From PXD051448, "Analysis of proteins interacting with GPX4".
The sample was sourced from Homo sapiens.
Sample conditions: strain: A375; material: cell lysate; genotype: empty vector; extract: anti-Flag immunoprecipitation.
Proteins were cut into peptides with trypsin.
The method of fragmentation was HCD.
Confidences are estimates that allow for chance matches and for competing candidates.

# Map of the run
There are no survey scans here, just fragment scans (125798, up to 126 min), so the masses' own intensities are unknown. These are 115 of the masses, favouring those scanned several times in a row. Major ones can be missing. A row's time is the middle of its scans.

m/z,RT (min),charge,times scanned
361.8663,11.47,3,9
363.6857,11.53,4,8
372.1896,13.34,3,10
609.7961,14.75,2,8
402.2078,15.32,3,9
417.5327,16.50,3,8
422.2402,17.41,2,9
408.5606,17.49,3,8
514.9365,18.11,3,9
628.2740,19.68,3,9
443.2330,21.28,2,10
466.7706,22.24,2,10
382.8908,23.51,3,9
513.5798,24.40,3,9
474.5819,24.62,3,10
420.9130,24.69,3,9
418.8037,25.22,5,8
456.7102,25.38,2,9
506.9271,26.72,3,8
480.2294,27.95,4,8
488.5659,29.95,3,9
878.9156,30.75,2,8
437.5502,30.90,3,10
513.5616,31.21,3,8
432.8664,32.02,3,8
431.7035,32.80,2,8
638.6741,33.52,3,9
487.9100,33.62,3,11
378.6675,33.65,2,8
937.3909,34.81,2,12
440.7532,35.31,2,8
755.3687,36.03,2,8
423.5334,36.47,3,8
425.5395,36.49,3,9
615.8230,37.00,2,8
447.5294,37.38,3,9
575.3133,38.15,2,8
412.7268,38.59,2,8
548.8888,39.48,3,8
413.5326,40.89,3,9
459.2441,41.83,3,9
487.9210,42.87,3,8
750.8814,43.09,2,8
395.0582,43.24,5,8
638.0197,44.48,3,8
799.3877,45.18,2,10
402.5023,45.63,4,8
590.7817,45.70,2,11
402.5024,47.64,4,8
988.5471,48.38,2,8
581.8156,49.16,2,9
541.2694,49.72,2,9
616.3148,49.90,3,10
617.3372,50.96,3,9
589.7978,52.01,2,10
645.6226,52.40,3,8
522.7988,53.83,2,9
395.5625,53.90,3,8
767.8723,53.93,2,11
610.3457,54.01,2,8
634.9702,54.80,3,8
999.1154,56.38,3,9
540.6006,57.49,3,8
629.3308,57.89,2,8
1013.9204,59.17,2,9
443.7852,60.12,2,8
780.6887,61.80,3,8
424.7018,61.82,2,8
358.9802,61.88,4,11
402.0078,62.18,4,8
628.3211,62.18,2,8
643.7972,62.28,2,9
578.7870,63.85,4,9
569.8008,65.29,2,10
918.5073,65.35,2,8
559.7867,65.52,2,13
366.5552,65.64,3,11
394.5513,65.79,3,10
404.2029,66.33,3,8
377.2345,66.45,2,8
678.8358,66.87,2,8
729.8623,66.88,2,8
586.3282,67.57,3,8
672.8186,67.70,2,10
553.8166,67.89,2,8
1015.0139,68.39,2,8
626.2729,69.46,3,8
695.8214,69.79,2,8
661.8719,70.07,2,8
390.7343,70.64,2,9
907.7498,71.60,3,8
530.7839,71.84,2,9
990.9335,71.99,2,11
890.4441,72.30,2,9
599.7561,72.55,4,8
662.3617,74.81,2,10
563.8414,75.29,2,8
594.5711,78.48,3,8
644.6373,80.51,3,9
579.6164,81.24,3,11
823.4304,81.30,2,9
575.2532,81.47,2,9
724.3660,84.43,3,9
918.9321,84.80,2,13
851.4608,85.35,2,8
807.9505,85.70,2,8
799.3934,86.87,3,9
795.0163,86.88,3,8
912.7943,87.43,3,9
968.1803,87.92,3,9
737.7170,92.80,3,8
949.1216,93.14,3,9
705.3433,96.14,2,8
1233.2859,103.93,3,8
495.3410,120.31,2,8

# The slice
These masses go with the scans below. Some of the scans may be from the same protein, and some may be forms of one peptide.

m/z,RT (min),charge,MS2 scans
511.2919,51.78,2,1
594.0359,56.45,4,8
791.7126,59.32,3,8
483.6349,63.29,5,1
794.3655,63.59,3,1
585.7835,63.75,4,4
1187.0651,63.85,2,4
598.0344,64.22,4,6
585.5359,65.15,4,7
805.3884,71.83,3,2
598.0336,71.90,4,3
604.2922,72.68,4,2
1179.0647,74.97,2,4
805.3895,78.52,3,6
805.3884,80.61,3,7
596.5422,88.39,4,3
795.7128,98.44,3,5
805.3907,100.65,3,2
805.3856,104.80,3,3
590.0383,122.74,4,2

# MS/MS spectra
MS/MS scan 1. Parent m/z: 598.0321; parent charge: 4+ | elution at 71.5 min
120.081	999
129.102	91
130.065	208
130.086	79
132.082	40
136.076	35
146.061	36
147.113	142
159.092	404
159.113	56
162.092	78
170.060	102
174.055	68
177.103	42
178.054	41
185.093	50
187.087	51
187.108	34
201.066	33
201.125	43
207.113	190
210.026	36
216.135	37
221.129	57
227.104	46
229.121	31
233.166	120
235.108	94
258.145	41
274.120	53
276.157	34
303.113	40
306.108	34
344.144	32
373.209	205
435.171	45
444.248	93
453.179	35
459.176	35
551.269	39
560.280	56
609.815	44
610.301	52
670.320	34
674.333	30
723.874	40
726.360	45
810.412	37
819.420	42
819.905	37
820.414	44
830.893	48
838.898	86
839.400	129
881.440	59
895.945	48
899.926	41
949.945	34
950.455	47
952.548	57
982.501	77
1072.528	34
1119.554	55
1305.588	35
Sequence: AGNTFTC[+57.0215]SVLHEGLHNHHTEK
Probability: 0.90
Fragment annotation:
ion	m/z
y1 +K	147.113
y2 +E	276.157
y9	1072.528
y12++ +LHE	726.360
y14++ +SV	819.420
y16++ +TC[+57.0215]	949.945
y1-H2O	129.102
y1-NH3	130.086
y2-H2O	258.145
y14-H2O++	810.412
F immonium	120.081

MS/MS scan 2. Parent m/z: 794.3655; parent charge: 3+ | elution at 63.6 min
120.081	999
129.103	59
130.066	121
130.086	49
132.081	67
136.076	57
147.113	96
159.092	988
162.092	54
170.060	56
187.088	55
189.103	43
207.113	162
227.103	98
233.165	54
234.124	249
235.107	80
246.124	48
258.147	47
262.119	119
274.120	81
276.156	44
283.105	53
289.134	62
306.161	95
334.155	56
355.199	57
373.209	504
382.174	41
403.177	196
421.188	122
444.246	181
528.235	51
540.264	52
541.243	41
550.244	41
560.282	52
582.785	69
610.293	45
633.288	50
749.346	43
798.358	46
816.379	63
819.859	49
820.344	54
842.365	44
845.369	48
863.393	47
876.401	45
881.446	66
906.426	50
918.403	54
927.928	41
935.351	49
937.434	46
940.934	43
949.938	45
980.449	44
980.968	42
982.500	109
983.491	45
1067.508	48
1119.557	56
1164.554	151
Sequence: FSWFIDDVEVHTAQTHAPEK with an aluminium ion in place of three protons (+23.958 Da) (unlocalised)
Probability: 0.90
Fragment annotation:
ion	m/z
y1 +K	147.113
y2 +E	276.156
y3 +P	373.209
y4 +A	444.246
y8	881.446
y9 +T	982.500
y10 +H	1119.557
y10++	560.282
b2 +FS	235.107
b3 +W	421.188
b7	935.351
y1-H2O	129.103
y1-NH3	130.086
y2-H2O	258.147
y3-H2O	355.199
y15-NH3++	842.365
b3-H2O	403.177
b4-H2O	550.244
a2	207.113
int. PE	227.103
int. SW-CO	246.124
int. SW	274.120
int. WF-CO	306.161
int. WF	334.155
F immonium	120.081
W immonium	159.092

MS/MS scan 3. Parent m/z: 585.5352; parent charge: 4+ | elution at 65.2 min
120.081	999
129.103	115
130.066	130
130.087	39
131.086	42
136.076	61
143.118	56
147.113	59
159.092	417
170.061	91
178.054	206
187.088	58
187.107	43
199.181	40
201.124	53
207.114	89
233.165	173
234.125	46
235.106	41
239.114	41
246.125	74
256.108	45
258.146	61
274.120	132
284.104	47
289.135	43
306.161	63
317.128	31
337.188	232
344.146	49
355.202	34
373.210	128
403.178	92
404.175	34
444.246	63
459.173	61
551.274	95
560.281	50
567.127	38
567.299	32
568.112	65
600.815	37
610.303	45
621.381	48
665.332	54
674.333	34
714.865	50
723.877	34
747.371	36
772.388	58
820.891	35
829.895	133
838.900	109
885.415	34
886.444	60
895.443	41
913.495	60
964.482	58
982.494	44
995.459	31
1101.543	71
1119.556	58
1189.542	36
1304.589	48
Sequence: no reliable match

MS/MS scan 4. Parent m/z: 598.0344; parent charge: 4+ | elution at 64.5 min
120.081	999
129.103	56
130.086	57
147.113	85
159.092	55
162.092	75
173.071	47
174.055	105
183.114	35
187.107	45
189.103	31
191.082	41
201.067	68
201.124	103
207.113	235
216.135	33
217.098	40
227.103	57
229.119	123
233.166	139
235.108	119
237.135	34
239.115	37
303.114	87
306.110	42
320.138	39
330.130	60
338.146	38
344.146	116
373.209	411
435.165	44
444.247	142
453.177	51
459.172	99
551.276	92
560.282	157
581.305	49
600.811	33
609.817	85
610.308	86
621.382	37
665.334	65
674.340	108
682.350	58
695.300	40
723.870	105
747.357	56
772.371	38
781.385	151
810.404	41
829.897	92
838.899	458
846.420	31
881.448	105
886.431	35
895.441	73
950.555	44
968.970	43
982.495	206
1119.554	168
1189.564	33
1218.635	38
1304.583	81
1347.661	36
Relative to scan 2, the neutral mass is about 8.03 Da heavier. Shared peaks include that scan's b2, y1, y3, y4, y8, y9, y10 and y10++.
Sequence: FSW[+31.9898]FIDDVEVHTAQTHAPEK
Probability: 0.90
Fragment annotation:
ion	m/z
y1 +K	147.113
y3 +PE	373.209
y3++	187.107
y4 +A	444.247
y5 +H	581.305
y6 +T	682.350
y7 +Q	810.404
y8 +A	881.448
y9 +T	982.495
y10 +H	1119.554
y10++	560.282
y11 +V	1218.635
y11++	609.817
y12 +E	1347.661
y12++	674.340
y13++ +V	723.870
y14++ +D	781.385
y15++ +D	838.899
y16++ +I	895.441
y17++ +F	968.970
b2 +FS	235.108
b3 +W[+31.9898]	453.177
y1-H2O	129.103
y1-NH3	130.086
y6-NH3	665.334
y10-H2O++	551.276
y11-H2O++	600.811
y14-H2O++	772.371
y15-H2O++	829.897
y16-H2O++	886.431
b2-H2O	217.098
b3-H2O	435.165
b11-H2O++	695.300
a2	207.113
int. ID-CO	201.124
int. PE	227.103
int. ID	229.119
int. VH	237.135
int. HT	239.115
int. SW[+31.9898]	306.110
int. DDV	330.130
int. IDD	344.146
int. DDVE	459.172
F immonium	120.081
W immonium	159.092

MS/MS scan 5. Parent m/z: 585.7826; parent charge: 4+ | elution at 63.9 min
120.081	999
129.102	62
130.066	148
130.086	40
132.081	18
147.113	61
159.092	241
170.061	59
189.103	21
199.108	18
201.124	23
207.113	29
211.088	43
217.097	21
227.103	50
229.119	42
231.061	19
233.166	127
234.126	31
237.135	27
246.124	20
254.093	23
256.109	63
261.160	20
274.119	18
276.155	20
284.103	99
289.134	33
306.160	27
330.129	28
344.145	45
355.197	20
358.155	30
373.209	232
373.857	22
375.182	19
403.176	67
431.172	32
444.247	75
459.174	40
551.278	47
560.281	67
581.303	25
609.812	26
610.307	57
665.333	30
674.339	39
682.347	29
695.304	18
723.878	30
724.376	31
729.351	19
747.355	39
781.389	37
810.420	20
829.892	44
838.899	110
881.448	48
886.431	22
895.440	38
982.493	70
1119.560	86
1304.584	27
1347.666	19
Sequence: no confident match

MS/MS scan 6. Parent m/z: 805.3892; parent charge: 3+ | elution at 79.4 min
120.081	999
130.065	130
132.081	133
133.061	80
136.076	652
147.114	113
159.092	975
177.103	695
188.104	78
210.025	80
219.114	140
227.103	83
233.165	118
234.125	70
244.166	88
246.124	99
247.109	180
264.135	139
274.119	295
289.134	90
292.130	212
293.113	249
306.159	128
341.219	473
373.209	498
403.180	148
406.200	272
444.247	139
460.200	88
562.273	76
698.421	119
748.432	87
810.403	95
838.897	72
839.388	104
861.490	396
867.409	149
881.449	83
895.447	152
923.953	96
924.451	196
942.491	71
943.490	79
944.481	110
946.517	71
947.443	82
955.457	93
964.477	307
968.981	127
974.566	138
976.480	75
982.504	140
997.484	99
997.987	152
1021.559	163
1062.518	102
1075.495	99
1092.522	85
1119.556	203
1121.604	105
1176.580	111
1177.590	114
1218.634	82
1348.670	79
Against scan 4, this peptide measures about 25.04 Da heavier. The peaks in common include scan 4's y7, y8, y9, y10, y11, y15++, y16++ and y17++.
Sequence: [+57.0215]-FSWFIDDVEVHTAQTHAPEK
Probability: 0.75
Fragment annotation:
ion	m/z
y1 +K	147.114
y3 +PE	373.209
y4 +A	444.247
y7 +QTH	810.403
y8 +A	881.449
y9 +T	982.504
y10 +H	1119.556
y11 +V	1218.634
y15++	838.897
y16++ +I	895.447
y17++ +F	968.981
b2 +[+57.0215]-FS	292.130
y2-NH3++	130.065
y9-H2O	964.477
b2-H2O	274.119
b3-H2O	460.200
a1	177.103
a2	264.135
int. PE	227.103
int. HAP	306.159
F immonium	120.081
W immonium	159.092

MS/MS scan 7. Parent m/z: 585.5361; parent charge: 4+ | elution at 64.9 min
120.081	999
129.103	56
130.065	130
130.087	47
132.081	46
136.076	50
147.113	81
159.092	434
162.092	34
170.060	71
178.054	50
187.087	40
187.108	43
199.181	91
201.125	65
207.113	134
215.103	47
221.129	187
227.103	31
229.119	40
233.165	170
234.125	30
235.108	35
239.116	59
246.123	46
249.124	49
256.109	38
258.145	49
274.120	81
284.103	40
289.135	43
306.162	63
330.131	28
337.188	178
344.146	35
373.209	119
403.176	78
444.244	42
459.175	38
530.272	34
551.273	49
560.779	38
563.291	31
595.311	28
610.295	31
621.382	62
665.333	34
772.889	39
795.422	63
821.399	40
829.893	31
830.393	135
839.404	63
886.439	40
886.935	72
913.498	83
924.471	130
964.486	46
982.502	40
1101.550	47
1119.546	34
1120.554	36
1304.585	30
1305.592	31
Sequence: unassigned

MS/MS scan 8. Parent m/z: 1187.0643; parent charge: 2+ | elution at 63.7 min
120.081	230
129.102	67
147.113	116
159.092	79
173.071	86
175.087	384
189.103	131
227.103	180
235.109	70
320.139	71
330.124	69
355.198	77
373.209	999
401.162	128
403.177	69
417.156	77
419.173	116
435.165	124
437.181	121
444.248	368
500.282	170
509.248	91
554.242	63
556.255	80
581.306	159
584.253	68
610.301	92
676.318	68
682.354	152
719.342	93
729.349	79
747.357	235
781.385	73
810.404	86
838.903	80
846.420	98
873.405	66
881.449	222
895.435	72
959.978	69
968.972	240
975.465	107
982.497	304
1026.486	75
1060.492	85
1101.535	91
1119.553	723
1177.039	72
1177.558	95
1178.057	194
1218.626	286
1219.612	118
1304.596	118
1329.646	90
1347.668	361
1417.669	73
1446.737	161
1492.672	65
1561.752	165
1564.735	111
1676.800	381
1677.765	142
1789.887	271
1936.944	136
Relative to scan 2, the neutral mass is about 7.96 Da lighter. Recurring here: that scan's b2, y1, y3, y4, y8, y9 and y10.
Sequence: FSW[+15.9949]FIDDVEVHTAQTHAPEK
Probability: 0.90
Fragment annotation:
ion	m/z
y1 +K	147.113
y3 +PE	373.209
y4 +A	444.248
y5 +H	581.306
y6 +T	682.354
y7 +Q	810.404
y8 +A	881.449
y9 +T	982.497
y10 +H	1119.553
y11 +V	1218.626
y12 +E	1347.668
y13 +V	1446.737
y14 +D	1561.752
y14++	781.385
y15 +D	1676.800
y15++	838.903
y16 +I	1789.887
y16++	895.435
y17 +F	1936.944
y17++	968.972
b2 +FS	235.109
b3 +W[+15.9949]	437.181
b4 +F	584.253
b12	1492.672
y1-H2O	129.102
y3-H2O	355.198
y10-H2O	1101.535
y12-H2O	1329.646
y17-H2O++	959.978
b3-H2O	419.173
a4	556.255
precursor-H2O++	1178.057
int. PE	227.103
F immonium	120.081
W immonium	159.092

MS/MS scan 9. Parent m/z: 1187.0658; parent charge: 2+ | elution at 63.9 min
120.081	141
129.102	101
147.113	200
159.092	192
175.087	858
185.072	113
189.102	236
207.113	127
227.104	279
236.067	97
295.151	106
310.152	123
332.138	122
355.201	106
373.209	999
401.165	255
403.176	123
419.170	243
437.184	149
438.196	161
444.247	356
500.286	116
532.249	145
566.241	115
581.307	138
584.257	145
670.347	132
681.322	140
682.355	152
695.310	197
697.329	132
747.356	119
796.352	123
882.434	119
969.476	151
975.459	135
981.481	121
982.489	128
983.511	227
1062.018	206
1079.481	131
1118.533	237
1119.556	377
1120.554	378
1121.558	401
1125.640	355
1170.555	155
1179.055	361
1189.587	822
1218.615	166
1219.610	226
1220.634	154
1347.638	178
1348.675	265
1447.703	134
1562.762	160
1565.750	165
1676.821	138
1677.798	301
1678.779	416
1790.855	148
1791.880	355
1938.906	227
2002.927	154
The same precursor as scan 8 and at about the same time. The peaks in common include scan 8's y1, y3, y4, y5, y6, y9, y10 and y11.
Sequence: FSW[+15.9949]FIDDVEVHTAQTHAPEK
Probability: 0.50
Fragment annotation:
ion	m/z
y1 +K	147.113
y3 +PE	373.209
y4 +A	444.247
y5 +H	581.307
y6 +T	682.355
y9 +TAQ	982.489
y10 +H	1119.556
y11 +V	1218.615
b3 +FSW[+15.9949]	437.184
b4 +F	584.257
y1-H2O	129.102
y3-H2O	355.201
b3-H2O	419.170
b4-H2O	566.241
a2	207.113
int. HTA	310.152
F immonium	120.081
W immonium	159.092
y10 M+1	1120.554
y10 M+2	1121.558
y11 M+1	1219.610

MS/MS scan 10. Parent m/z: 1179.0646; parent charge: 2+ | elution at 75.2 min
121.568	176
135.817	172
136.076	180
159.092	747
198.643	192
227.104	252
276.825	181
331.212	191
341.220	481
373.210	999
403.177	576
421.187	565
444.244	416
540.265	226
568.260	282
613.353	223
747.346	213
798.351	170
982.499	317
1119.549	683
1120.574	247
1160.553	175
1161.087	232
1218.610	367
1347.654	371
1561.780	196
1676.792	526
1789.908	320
Against scan 8, the neutral mass is about 16.00 Da lighter. The peaks in common include scan 8's y3, y4, y9, y10, y11, y12, y14 and y15. Moved by the same mass: scan 8's b3 to 421.187, b4 to 568.260.
Sequence: FSWFIDDVEVHTAQTHAPEK
Probability: 0.99
Fragment annotation:
ion	m/z
y3 +PEK	373.210
y4 +A	444.244
y9	982.499
y10 +H	1119.549
y11 +V	1218.610
y12 +E	1347.654
y14 +DV	1561.780
y15 +D	1676.792
b3 +FSW	421.187
b4 +F	568.260
b3-H2O	403.177
a4	540.265
int. PE	227.104
W immonium	159.092

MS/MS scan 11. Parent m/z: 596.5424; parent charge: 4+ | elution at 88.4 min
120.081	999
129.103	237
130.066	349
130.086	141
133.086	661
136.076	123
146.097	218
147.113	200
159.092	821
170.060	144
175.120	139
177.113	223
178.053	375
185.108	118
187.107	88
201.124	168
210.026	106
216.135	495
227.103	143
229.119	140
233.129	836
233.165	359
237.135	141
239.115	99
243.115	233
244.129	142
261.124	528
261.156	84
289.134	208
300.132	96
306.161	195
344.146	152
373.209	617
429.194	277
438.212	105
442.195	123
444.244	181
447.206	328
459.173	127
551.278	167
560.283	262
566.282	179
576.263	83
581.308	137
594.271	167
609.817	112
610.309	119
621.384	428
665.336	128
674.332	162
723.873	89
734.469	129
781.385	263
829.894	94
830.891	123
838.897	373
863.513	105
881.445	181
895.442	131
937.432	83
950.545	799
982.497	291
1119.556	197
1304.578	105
Relative to scan 10, this peptide measures about 26.03 Da heavier. Recurring here: scan 10's y3, y4, y9 and y10. Shifted by that mass: scan 10's b3 to 447.206, b4 to 594.271.
Sequence: [+26.0157]-FSWFIDDVEVHTAQTHAPEK
Probability: 0.60
Fragment annotation:
ion	m/z
y1 +K	147.113
y3 +PE	373.209
y3++	187.107
y4 +A	444.244
y5 +H	581.308
y8 +AQT	881.445
y9 +T	982.497
y10 +H	1119.556
y10++	560.283
y11++ +V	609.817
y12++ +E	674.332
y13++ +V	723.873
y14++ +D	781.385
y15++ +D	838.897
y16++ +I	895.442
b2 +[+26.0157]-FS	261.124
b3 +W	447.206
b4 +F	594.271
y1-H2O	129.103
y1-NH3	130.086
y2-NH3++	130.066
y6-NH3	665.336
y10-H2O++	551.278
y15-H2O++	829.894
b2-H2O	243.115
b3-H2O	429.194
b4-H2O	576.263
a1	146.097
a2	233.129
int. ID-CO	201.124
int. PE	227.103
int. ID	229.119
int. VH	237.135
int. HT	239.115
int. IDD	344.146
int. HTAQ	438.212
int. DDVE	459.173
F immonium	120.081
W immonium	159.092

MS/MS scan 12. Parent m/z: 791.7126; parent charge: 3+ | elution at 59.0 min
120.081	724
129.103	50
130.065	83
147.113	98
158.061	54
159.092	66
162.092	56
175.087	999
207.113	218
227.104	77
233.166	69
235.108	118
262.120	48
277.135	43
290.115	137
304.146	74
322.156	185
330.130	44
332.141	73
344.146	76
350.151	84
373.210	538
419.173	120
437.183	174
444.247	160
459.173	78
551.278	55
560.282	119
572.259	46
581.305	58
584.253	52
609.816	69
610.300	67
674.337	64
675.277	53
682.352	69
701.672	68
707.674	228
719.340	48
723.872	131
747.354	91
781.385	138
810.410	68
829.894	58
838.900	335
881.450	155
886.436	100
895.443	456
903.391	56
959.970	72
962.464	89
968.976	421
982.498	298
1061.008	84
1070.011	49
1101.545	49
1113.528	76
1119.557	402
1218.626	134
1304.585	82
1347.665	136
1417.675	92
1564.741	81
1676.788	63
Same neutral mass as scan 8, at another charge, but 5 min earlier. Recurring here: that scan's y10, y11, y12, y14++, y15, y15++, y16++ and y17++.
Sequence: FSW[+15.9949]FIDDVEVHTAQTHAPEK
Probability: 0.90
Fragment annotation:
ion	m/z
y1 +K	147.113
y3 +PE	373.210
y4 +A	444.247
y5 +H	581.305
y6 +T	682.352
y7 +Q	810.410
y8 +A	881.450
y9 +T	982.498
y10 +H	1119.557
y10++	560.282
y11 +V	1218.626
y11++	609.816
y12 +E	1347.665
y12++	674.337
y13++ +V	723.872
y14++ +D	781.385
y15 +D	1676.788
y15++	838.900
y16++ +I	895.443
y17++ +F	968.976
y18++ +W[+15.9949]	1070.011
y19++ +S	1113.528
b2 +FS	235.108
b3 +W[+15.9949]	437.183
b4 +F	584.253
y1-H2O	129.103
y10-H2O	1101.545
y10-H2O++	551.278
y15-H2O++	829.894
y16-H2O++	886.436
y17-H2O++	959.970
y18-H2O++	1061.008
b3-H2O	419.173
a2	207.113
int. PE	227.104
int. SW[+15.9949]-CO	262.120
int. SW[+15.9949]	290.115
int. W[+15.9949]F-CO	322.156
int. DDV	330.130
int. IDD	344.146
int. W[+15.9949]F	350.151
int. DDVE	459.173
F immonium	120.081
W immonium	159.092

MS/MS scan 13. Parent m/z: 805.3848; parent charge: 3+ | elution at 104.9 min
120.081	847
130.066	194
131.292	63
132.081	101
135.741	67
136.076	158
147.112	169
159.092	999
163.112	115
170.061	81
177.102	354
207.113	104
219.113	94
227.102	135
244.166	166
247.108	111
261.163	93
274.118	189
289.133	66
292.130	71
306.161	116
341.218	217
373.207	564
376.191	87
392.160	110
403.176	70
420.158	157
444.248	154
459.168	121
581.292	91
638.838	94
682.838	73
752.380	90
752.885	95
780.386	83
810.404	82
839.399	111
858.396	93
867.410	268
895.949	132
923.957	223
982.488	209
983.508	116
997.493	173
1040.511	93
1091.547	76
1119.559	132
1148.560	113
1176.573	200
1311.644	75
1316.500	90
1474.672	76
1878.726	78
Against scan 10, this peptide measures about 57.02 Da heavier. Shared peaks include that scan's y3, y4 and y9. Moved by the same mass: that scan's y10 to 1176.573.
Sequence: FSWFIDDVEVH[+57.0215]TAQTHAPEK
Probability: 0.60
Other contenders: FSWFIDDVE[+57.0215]VHTAQTHAPEK (0.10)
The peaks do not settle the modification site.
Fragment annotation, assuming the first:
ion	m/z
y1 +K	147.112
y3 +PE	373.207
y4 +A	444.248
y7 +QTH	810.404
y9 +TA	982.488
y10 +H[+57.0215]	1176.573
y13++ +VEV	752.380
y15++ +DD	867.410
y16++ +I	923.957
y17++ +F	997.493
y2-NH3++	130.066
b3-H2O	403.176
b14-NH3++	858.396
a2	207.113
int. PE	227.102
int. SW	274.118
int. DDVE	459.168
F immonium	120.081
W immonium	159.092
y13++ M+1	752.885

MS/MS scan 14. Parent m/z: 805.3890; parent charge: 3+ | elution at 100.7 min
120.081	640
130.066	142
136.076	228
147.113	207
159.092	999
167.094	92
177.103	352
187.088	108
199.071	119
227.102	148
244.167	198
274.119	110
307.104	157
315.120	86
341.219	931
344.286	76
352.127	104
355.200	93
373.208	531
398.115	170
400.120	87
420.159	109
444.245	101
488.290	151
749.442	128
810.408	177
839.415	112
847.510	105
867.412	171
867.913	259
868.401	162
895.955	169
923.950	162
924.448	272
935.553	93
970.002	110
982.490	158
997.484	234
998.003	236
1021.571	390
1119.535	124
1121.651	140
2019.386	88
Sequence: FSWFID[+57.0215]DVEVHTAQTHAPEK
Probability: 0.10
Other contenders: FSWFIDD[+57.0215]VEVHTAQTHAPEK (0.10); FSWFIDDVE[+57.0215]VHTAQTHAPEK (0.10)
The peaks do not settle the modification site.
Fragment annotation, assuming the first:
ion	m/z
y1 +K	147.113
y3 +PE	373.208
y4 +A	444.245
y7 +QTH	810.408
y9 +TA	982.490
y15++	867.412
y16++ +I	923.950
y17++ +F	997.484
y2-NH3++	130.066
y3-H2O	355.200
int. PE	227.102
int. SW	274.119
F immonium	120.081
W immonium	159.092
y15++ M+1	867.913
y16++ M+1	924.448

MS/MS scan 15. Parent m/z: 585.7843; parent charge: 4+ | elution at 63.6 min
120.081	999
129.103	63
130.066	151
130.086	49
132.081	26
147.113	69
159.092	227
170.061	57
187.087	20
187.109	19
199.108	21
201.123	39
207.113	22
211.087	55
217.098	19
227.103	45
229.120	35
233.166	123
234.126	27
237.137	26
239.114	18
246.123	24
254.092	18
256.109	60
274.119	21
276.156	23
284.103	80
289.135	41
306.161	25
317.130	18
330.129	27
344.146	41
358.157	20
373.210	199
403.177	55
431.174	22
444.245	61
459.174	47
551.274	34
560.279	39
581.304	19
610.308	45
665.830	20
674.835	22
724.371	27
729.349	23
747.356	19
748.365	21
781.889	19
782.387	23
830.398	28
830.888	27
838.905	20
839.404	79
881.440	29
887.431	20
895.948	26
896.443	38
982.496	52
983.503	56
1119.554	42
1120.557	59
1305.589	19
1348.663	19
Sequence: not identified

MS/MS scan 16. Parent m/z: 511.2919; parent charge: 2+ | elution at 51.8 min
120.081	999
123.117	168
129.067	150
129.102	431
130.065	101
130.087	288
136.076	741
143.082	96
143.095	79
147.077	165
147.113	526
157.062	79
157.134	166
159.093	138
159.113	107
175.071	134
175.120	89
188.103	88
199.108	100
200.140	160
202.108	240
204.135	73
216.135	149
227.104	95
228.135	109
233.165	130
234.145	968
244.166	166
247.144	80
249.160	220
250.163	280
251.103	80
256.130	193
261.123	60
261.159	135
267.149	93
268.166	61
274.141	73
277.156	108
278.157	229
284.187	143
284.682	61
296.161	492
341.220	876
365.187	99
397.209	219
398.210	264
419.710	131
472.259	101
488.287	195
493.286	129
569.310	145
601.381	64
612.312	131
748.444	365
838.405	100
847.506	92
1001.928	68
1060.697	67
Sequence: SSVFIFPPK
Probability: 0.99
Fragment annotation:
ion	m/z
y1 +K	147.113
y2 +P	244.166
y3 +P	341.220
y4 +F	488.287
y5 +I	601.381
y6 +F	748.444
y7 +V	847.506
b2 +SS	175.071
b3 +V	274.141
y1-H2O	129.102
y1-NH3	130.087
b2-H2O	157.062
b3-H2O	256.130
a2	147.077
F immonium	120.081

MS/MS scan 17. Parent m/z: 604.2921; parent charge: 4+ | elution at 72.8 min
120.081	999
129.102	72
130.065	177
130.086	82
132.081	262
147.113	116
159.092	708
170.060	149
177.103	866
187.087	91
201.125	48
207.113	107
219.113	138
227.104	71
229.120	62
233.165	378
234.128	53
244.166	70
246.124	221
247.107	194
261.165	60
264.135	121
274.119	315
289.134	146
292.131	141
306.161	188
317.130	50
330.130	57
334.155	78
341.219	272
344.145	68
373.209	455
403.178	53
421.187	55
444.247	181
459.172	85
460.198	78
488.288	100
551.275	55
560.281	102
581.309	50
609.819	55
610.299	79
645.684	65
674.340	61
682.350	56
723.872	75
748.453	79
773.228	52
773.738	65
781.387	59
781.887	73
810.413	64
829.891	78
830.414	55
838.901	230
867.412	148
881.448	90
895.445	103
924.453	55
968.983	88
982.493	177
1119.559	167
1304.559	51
Relative to scan 10, this peptide measures about 57.02 Da heavier. The peaks in common include that scan's y3, y4, y9 and y10.
Sequence: [+57.0215]-FSWFIDDVEVHTAQTHAPEK
Probability: 0.60
Fragment annotation:
ion	m/z
y1 +K	147.113
y3 +PE	373.209
y4 +A	444.247
y5 +H	581.309
y6 +T	682.350
y7 +Q	810.413
y8 +A	881.448
y9 +T	982.493
y10 +H	1119.559
y10++	560.281
y11++ +V	609.819
y12++ +E	674.340
y13++ +V	723.872
y14++ +D	781.387
y15++ +D	838.901
y16++ +I	895.445
y17++ +F	968.983
b2 +[+57.0215]-FS	292.131
y1-H2O	129.102
y1-NH3	130.086
y10-H2O++	551.275
y15-H2O++	829.891
b2-H2O	274.119
b3-H2O	460.198
a1	177.103
a2	264.135
int. ID-CO	201.125
int. PE	227.104
int. ID	229.120
int. WF-CO	306.161
int. DDV	330.130
int. WF	334.155
int. IDD	344.145
int. SWF-H2O	403.178
int. SWF	421.187
int. DDVE	459.172
F immonium	120.081
W immonium	159.092
y14++ M+1	781.887

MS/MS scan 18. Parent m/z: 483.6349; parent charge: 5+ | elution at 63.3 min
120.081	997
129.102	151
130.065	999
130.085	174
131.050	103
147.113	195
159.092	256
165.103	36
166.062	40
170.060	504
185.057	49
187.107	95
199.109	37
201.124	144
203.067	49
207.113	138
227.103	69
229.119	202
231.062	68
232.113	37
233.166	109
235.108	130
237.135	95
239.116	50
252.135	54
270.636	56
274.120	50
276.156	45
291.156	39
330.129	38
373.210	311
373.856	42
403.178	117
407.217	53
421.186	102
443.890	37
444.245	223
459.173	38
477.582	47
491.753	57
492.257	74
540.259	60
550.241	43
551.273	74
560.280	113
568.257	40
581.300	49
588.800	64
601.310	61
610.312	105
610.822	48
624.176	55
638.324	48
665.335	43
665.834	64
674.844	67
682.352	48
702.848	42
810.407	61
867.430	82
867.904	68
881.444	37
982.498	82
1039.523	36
Relative to scan 10, this peptide measures about 57.02 Da heavier. Recurring here: scan 10's b3, b4, y3, y4 and y9.
Sequence: FSWFIDDVEVH[+57.0215]TAQTHAPEK
Probability: 0.60
Other contenders: FSWFIDDVE[+57.0215]VHTAQTHAPEK (0.10)
The peaks do not settle the modification site.
Fragment annotation, assuming the first:
ion	m/z
y1 +K	147.113
y2 +E	276.156
y3 +P	373.210
y3++	187.107
y4 +A	444.245
y5 +H	581.300
y5++	291.156
y6 +T	682.352
y7 +Q	810.407
y8 +A	881.444
y9 +T	982.498
y9++	491.753
y10++ +H[+57.0215]	588.800
y11++ +V	638.324
y12++ +E	702.848
y14+++ +DV	540.259
y17+++ +FID	665.335
b2 +FS	235.108
b3 +W	421.186
b4 +F	568.257
y1-H2O	129.102
y1-NH3	130.085
b3-H2O	403.178
b4-H2O	550.241
a2	207.113
int. PE-CO	199.109
int. ID-CO	201.124
int. DD-CO	203.067
int. PE	227.103
int. ID	229.119
int. DD	231.062
int. TH	239.116
int. SW	274.120
int. DDV	330.129
int. DDVE	459.173
F immonium	120.081
W immonium	159.092

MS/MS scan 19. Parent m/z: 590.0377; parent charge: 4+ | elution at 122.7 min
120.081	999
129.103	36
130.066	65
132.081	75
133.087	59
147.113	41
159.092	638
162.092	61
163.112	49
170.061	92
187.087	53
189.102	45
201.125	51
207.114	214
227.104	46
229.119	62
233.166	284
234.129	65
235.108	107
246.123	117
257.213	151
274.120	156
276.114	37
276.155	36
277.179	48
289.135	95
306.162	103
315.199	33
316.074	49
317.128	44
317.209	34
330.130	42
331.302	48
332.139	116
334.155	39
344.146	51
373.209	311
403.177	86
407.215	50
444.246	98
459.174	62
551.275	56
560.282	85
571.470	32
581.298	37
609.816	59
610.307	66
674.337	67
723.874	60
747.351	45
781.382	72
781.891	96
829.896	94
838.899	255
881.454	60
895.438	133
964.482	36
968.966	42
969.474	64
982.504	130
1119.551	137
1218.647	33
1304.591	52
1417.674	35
The same neutral mass as scan 10, in a different charge state, but 47 min later. The peaks in common include scan 10's y3, y4, y9 and y10.
Sequence: FSWFIDDVEVHTAQTHAPEK
Probability: 0.99
Fragment annotation:
ion	m/z
y1 +K	147.113
y2 +E	276.155
y3 +P	373.209
y4 +A	444.246
y5 +H	581.298
y8 +AQT	881.454
y9 +T	982.504
y10 +H	1119.551
y10++	560.282
y11++ +V	609.816
y12++ +E	674.337
y13++ +V	723.874
y14++ +D	781.382
y15++ +D	838.899
y16++ +I	895.438
y17++ +F	968.966
b2 +FS	235.108
y1-H2O	129.103
y2-NH3++	130.066
y9-H2O	964.482
y10-H2O++	551.275
y15-H2O++	829.896
b3-H2O	403.177
a2	207.114
int. ID-CO	201.125
int. PE	227.104
int. ID	229.119
int. SW-CO	246.123
int. SW	274.120
int. WF-CO	306.162
int. DDV	330.130
int. WF	334.155
int. IDD	344.146
int. DDVE	459.174
F immonium	120.081
W immonium	159.092
y17++ M+1	969.474

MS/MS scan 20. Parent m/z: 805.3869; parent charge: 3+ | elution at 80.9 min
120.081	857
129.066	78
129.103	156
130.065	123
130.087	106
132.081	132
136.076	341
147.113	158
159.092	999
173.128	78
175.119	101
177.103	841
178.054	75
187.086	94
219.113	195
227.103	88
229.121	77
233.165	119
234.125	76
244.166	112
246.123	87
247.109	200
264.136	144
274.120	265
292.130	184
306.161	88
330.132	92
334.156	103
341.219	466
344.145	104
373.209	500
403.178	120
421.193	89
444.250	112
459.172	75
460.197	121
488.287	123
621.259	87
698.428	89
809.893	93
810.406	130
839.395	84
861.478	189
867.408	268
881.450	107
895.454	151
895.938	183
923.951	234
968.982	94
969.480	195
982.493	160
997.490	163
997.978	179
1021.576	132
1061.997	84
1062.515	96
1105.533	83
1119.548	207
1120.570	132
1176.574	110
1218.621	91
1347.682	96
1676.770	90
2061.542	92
Sequence: [+57.0215]-FSWFIDDVEVHTAQTHAPEK
Probability: 0.35
Other contenders: FSWFIDD[+57.0215]VEVHTAQTHAPEK (0.30); FSWFIDDVE[+57.0215]VHTAQTHAPEK (0.05)
The peaks do not settle the modification site.
Fragment annotation, assuming the first:
ion	m/z
y1 +K	147.113
y3 +PE	373.209
y4 +A	444.250
y7 +QTH	810.406
y8 +A	881.450
y9 +T	982.493
y10 +H	1119.548
y11 +V	1218.621
y12 +E	1347.682
y15 +DDV	1676.770
y16++ +I	895.454
y17++ +F	968.982
y18++ +W	1061.997
y19++ +S	1105.533
b2 +[+57.0215]-FS	292.130
y1-H2O	129.103
y1-NH3	130.087
b2-H2O	274.120
b3-H2O	460.197
a1	177.103
a2	264.136
int. PE	227.103
int. ID	229.121
int. WF-CO	306.161
int. DDV	330.132
int. WF	334.156
int. IDD	344.145
int. DDVE	459.172
F immonium	120.081
W immonium	159.092
y17++ M+1	969.480

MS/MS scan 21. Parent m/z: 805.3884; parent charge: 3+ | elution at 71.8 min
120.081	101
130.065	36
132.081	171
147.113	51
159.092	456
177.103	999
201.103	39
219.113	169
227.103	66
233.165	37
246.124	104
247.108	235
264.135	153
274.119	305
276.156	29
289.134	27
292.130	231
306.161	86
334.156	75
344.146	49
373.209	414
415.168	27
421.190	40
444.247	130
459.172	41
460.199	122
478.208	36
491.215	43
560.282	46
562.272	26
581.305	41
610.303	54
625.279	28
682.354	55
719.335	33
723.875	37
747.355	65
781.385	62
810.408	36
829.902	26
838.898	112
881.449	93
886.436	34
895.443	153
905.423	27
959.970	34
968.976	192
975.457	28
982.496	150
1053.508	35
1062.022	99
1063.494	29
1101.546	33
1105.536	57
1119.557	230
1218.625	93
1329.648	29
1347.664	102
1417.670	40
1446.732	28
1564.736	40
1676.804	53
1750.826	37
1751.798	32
Against scan 19, the neutral mass is about 57.02 Da heavier. Shared peaks include scan 19's y9, y10, y10++, y13++, y14++, y15++, y16++ and y17++. Moved by the same mass: that scan's b2 to 292.130.
Sequence: [+57.0215]-FSWFIDDVEVHTAQTHAPEK
Probability: 0.85
Fragment annotation:
ion	m/z
y1 +K	147.113
y2 +E	276.156
y3 +P	373.209
y4 +A	444.247
y5 +H	581.305
y6 +T	682.354
y7 +Q	810.408
y8 +A	881.449
y9 +T	982.496
y10 +H	1119.557
y10++	560.282
y11 +V	1218.625
y12 +E	1347.664
y13 +V	1446.732
y13++	723.875
y14++ +D	781.385
y15 +D	1676.804
y15++	838.898
y16++ +I	895.443
y17++ +F	968.976
y18++ +W	1062.022
y19++ +S	1105.536
b2 +[+57.0215]-FS	292.130
b3 +W	478.208
b4 +F	625.279
y10-H2O	1101.546
y12-H2O	1329.648
y15-H2O++	829.902
y16-H2O++	886.436
y17-H2O++	959.970
y18-NH3++	1053.508
b2-H2O	274.119
b3-H2O	460.199
a1	177.103
a2	264.135
int. PE	227.103
int. WF-CO	306.161
int. WF	334.156
int. IDD	344.146
int. SWF	421.190
int. DDVE	459.172
int. FIDD	491.215
F immonium	120.081
W immonium	159.092

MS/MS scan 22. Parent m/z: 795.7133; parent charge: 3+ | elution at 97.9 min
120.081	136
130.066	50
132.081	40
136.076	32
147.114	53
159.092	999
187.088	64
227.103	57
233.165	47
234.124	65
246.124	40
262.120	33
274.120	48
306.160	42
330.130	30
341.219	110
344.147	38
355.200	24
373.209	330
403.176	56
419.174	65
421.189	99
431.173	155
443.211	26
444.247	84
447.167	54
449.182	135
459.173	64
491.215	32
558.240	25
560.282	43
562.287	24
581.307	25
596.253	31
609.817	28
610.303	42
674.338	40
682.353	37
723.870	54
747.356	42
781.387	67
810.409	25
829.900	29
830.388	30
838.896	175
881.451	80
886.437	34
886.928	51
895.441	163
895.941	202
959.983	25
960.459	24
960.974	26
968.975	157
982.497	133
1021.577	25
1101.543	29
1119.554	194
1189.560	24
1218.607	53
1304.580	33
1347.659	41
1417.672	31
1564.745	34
Against scan 19, the neutral mass is about 28.00 Da heavier. Recurring here: that scan's y10++, y11++, y12++, y13++, y14++, y15++, y16++ and y17++.
Sequence: [+27.9949]-FSWFIDDVEVHTAQTHAPEK
Probability: 0.80
Fragment annotation:
ion	m/z
y1 +K	147.114
y3 +PE	373.209
y4 +A	444.247
y5 +H	581.307
y6 +T	682.353
y7 +Q	810.409
y8 +A	881.451
y9 +T	982.497
y10 +H	1119.554
y10++	560.282
y11++ +V	609.817
y12 +E	1347.659
y12++	674.338
y13++ +V	723.870
y14++ +D	781.387
y15++ +D	838.896
y16++ +I	895.441
y17++ +F	968.975
b3 +[+27.9949]-FSW	449.182
b4 +F	596.253
y2-NH3++	130.066
y3-H2O	355.200
y10-H2O	1101.543
y15-H2O++	829.900
y15-NH3++	830.388
y16-H2O++	886.437
y16-NH3++	886.928
y17-H2O++	959.983
y17-NH3++	960.459
b3-H2O	431.173
a3	421.189
int. PE	227.103
int. SW-CO	246.124
int. SW	274.120
int. DDV	330.130
int. IDD	344.147
int. IDDV	443.211
int. DDVE	459.173
int. FIDD	491.215
F immonium	120.081
W immonium	159.092
y16++ M+1	895.941

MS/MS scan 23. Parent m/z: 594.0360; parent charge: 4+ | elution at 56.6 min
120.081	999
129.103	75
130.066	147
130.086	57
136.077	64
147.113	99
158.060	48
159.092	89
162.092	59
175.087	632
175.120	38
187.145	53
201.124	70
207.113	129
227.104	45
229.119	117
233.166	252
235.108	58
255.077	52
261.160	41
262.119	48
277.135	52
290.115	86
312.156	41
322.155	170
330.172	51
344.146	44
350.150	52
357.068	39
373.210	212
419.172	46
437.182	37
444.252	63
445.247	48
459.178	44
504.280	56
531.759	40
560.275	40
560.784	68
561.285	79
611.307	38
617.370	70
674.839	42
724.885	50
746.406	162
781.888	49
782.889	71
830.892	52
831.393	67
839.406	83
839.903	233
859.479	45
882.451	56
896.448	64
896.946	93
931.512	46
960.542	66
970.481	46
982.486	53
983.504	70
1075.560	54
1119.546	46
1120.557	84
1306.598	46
Sequence: FSW[+15.9949]FIDDVEVHTAQTHAPEK
Probability: 0.40
Fragment annotation:
ion	m/z
y1 +K	147.113
y3 +PE	373.210
y4 +A	444.252
y9	982.486
y10 +H	1119.546
y10++	560.275
b2 +FS	235.108
b3 +W[+15.9949]	437.182
y1-H2O	129.103
y1-NH3	130.086
y2-NH3++	130.066
b3-H2O	419.172
a2	207.113
int. IDD	344.146
F immonium	120.081
W immonium	159.092

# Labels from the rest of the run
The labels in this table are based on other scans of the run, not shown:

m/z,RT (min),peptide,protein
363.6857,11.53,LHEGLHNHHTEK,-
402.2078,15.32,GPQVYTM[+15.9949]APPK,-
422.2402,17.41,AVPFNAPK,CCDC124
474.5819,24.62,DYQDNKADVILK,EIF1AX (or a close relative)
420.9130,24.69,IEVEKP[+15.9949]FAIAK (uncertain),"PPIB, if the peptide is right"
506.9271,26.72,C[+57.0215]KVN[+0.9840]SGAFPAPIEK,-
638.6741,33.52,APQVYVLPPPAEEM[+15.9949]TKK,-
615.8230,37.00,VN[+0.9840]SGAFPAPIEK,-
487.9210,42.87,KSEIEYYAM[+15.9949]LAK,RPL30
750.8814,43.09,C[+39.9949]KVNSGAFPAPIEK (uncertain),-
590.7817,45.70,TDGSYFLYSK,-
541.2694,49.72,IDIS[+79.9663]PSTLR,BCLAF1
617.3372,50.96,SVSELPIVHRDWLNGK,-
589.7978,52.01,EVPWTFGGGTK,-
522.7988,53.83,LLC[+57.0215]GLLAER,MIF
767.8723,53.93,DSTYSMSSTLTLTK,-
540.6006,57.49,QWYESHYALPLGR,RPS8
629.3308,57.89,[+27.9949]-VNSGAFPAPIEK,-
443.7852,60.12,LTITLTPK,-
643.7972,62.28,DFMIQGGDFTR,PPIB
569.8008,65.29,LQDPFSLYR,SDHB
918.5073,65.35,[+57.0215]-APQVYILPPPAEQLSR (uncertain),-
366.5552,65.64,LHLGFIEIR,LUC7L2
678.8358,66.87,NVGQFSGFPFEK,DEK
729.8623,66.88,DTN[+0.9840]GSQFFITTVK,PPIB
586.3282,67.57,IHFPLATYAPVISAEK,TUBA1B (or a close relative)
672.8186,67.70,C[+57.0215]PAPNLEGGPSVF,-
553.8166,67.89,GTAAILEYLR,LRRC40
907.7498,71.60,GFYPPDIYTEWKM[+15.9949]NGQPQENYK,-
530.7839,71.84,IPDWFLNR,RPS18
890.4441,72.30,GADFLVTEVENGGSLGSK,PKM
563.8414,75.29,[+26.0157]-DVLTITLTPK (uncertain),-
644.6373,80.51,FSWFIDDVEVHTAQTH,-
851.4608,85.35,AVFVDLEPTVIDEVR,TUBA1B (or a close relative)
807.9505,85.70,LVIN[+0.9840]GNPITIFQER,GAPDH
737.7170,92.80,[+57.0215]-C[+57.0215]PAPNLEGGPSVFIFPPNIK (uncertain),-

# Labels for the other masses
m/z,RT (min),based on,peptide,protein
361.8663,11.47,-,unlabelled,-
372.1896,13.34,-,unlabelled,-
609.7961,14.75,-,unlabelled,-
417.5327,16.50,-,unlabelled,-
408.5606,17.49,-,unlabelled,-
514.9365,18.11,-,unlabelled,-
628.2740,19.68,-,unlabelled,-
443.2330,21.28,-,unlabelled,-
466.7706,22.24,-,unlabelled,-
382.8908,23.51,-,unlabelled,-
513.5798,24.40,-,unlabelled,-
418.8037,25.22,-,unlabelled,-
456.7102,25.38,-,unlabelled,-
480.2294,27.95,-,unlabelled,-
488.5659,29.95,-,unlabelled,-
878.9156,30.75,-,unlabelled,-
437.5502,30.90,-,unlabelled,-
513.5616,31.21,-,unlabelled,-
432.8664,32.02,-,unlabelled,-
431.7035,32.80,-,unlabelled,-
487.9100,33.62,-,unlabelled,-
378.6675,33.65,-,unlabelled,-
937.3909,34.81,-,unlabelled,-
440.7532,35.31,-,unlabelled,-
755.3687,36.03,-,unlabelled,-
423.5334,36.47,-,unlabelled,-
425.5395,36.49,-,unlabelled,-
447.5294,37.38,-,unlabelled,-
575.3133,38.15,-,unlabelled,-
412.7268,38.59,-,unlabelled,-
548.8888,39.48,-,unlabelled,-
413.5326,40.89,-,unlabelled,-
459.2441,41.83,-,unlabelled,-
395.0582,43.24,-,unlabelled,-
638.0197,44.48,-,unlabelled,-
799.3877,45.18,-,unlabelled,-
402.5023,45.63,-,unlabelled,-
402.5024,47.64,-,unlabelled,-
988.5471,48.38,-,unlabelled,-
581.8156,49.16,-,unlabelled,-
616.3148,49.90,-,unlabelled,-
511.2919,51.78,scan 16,SSVFIFPPK,-
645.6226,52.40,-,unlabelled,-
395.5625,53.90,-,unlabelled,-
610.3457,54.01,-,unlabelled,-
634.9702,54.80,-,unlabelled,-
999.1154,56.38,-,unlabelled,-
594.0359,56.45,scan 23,FSW[+15.9949]FIDDVEVHTAQTHAPEK (only a guess),-
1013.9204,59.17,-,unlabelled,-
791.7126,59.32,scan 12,FSW[+15.9949]FIDDVEVHTAQTHAPEK,-
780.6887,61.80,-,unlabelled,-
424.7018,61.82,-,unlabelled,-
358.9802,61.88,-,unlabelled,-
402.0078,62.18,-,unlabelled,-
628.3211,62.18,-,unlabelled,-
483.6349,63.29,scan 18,FSWFIDDVEVH[+57.0215]TAQTHAPEK (uncertain),-
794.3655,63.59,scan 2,"FSWFIDDVEVHTAQTHAPEK and an aluminium ion in place of three protons (+23.958 Da), position not fixed by the fragments",-
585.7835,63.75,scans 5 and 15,unlabelled,-
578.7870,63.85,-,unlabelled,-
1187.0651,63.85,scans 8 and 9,FSW[+15.9949]FIDDVEVHTAQTHAPEK,-
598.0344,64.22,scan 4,FSW[+31.9898]FIDDVEVHTAQTHAPEK,-
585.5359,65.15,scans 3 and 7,unlabelled,-
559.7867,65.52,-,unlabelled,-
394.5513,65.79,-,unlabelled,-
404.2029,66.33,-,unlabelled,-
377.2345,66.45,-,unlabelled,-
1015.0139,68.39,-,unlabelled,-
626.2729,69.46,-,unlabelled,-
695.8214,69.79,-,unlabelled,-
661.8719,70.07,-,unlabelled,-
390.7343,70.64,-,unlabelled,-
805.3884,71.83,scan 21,[+57.0215]-FSWFIDDVEVHTAQTHAPEK,-
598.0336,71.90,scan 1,AGNTFTC[+57.0215]SVLHEGLHNHHTEK,-
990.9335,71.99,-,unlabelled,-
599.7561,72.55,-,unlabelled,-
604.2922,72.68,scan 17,[+57.0215]-FSWFIDDVEVHTAQTHAPEK (uncertain),-
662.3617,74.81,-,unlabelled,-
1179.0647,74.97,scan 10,FSWFIDDVEVHTAQTHAPEK,-
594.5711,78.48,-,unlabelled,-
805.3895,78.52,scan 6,[+57.0215]-FSWFIDDVEVHTAQTHAPEK (uncertain),-
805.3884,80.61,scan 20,[+57.0215]-FSWFIDDVEVHTAQTHAPEK (only a guess),-
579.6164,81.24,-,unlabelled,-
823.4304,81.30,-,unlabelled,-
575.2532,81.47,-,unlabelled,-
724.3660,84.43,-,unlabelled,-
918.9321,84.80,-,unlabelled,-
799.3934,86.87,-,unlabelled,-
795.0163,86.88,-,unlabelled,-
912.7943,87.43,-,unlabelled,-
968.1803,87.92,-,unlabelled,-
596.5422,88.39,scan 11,[+26.0157]-FSWFIDDVEVHTAQTHAPEK (uncertain),-
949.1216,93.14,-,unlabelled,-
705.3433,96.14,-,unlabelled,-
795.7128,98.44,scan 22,[+27.9949]-FSWFIDDVEVHTAQTHAPEK (uncertain),-
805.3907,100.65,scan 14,FSWFID[+57.0215]DVEVHTAQTHAPEK (only a guess),-
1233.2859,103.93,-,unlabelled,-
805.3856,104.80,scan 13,FSWFIDDVEVH[+57.0215]TAQTHAPEK (uncertain),-
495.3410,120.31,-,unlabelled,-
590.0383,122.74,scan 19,FSWFIDDVEVHTAQTHAPEK,-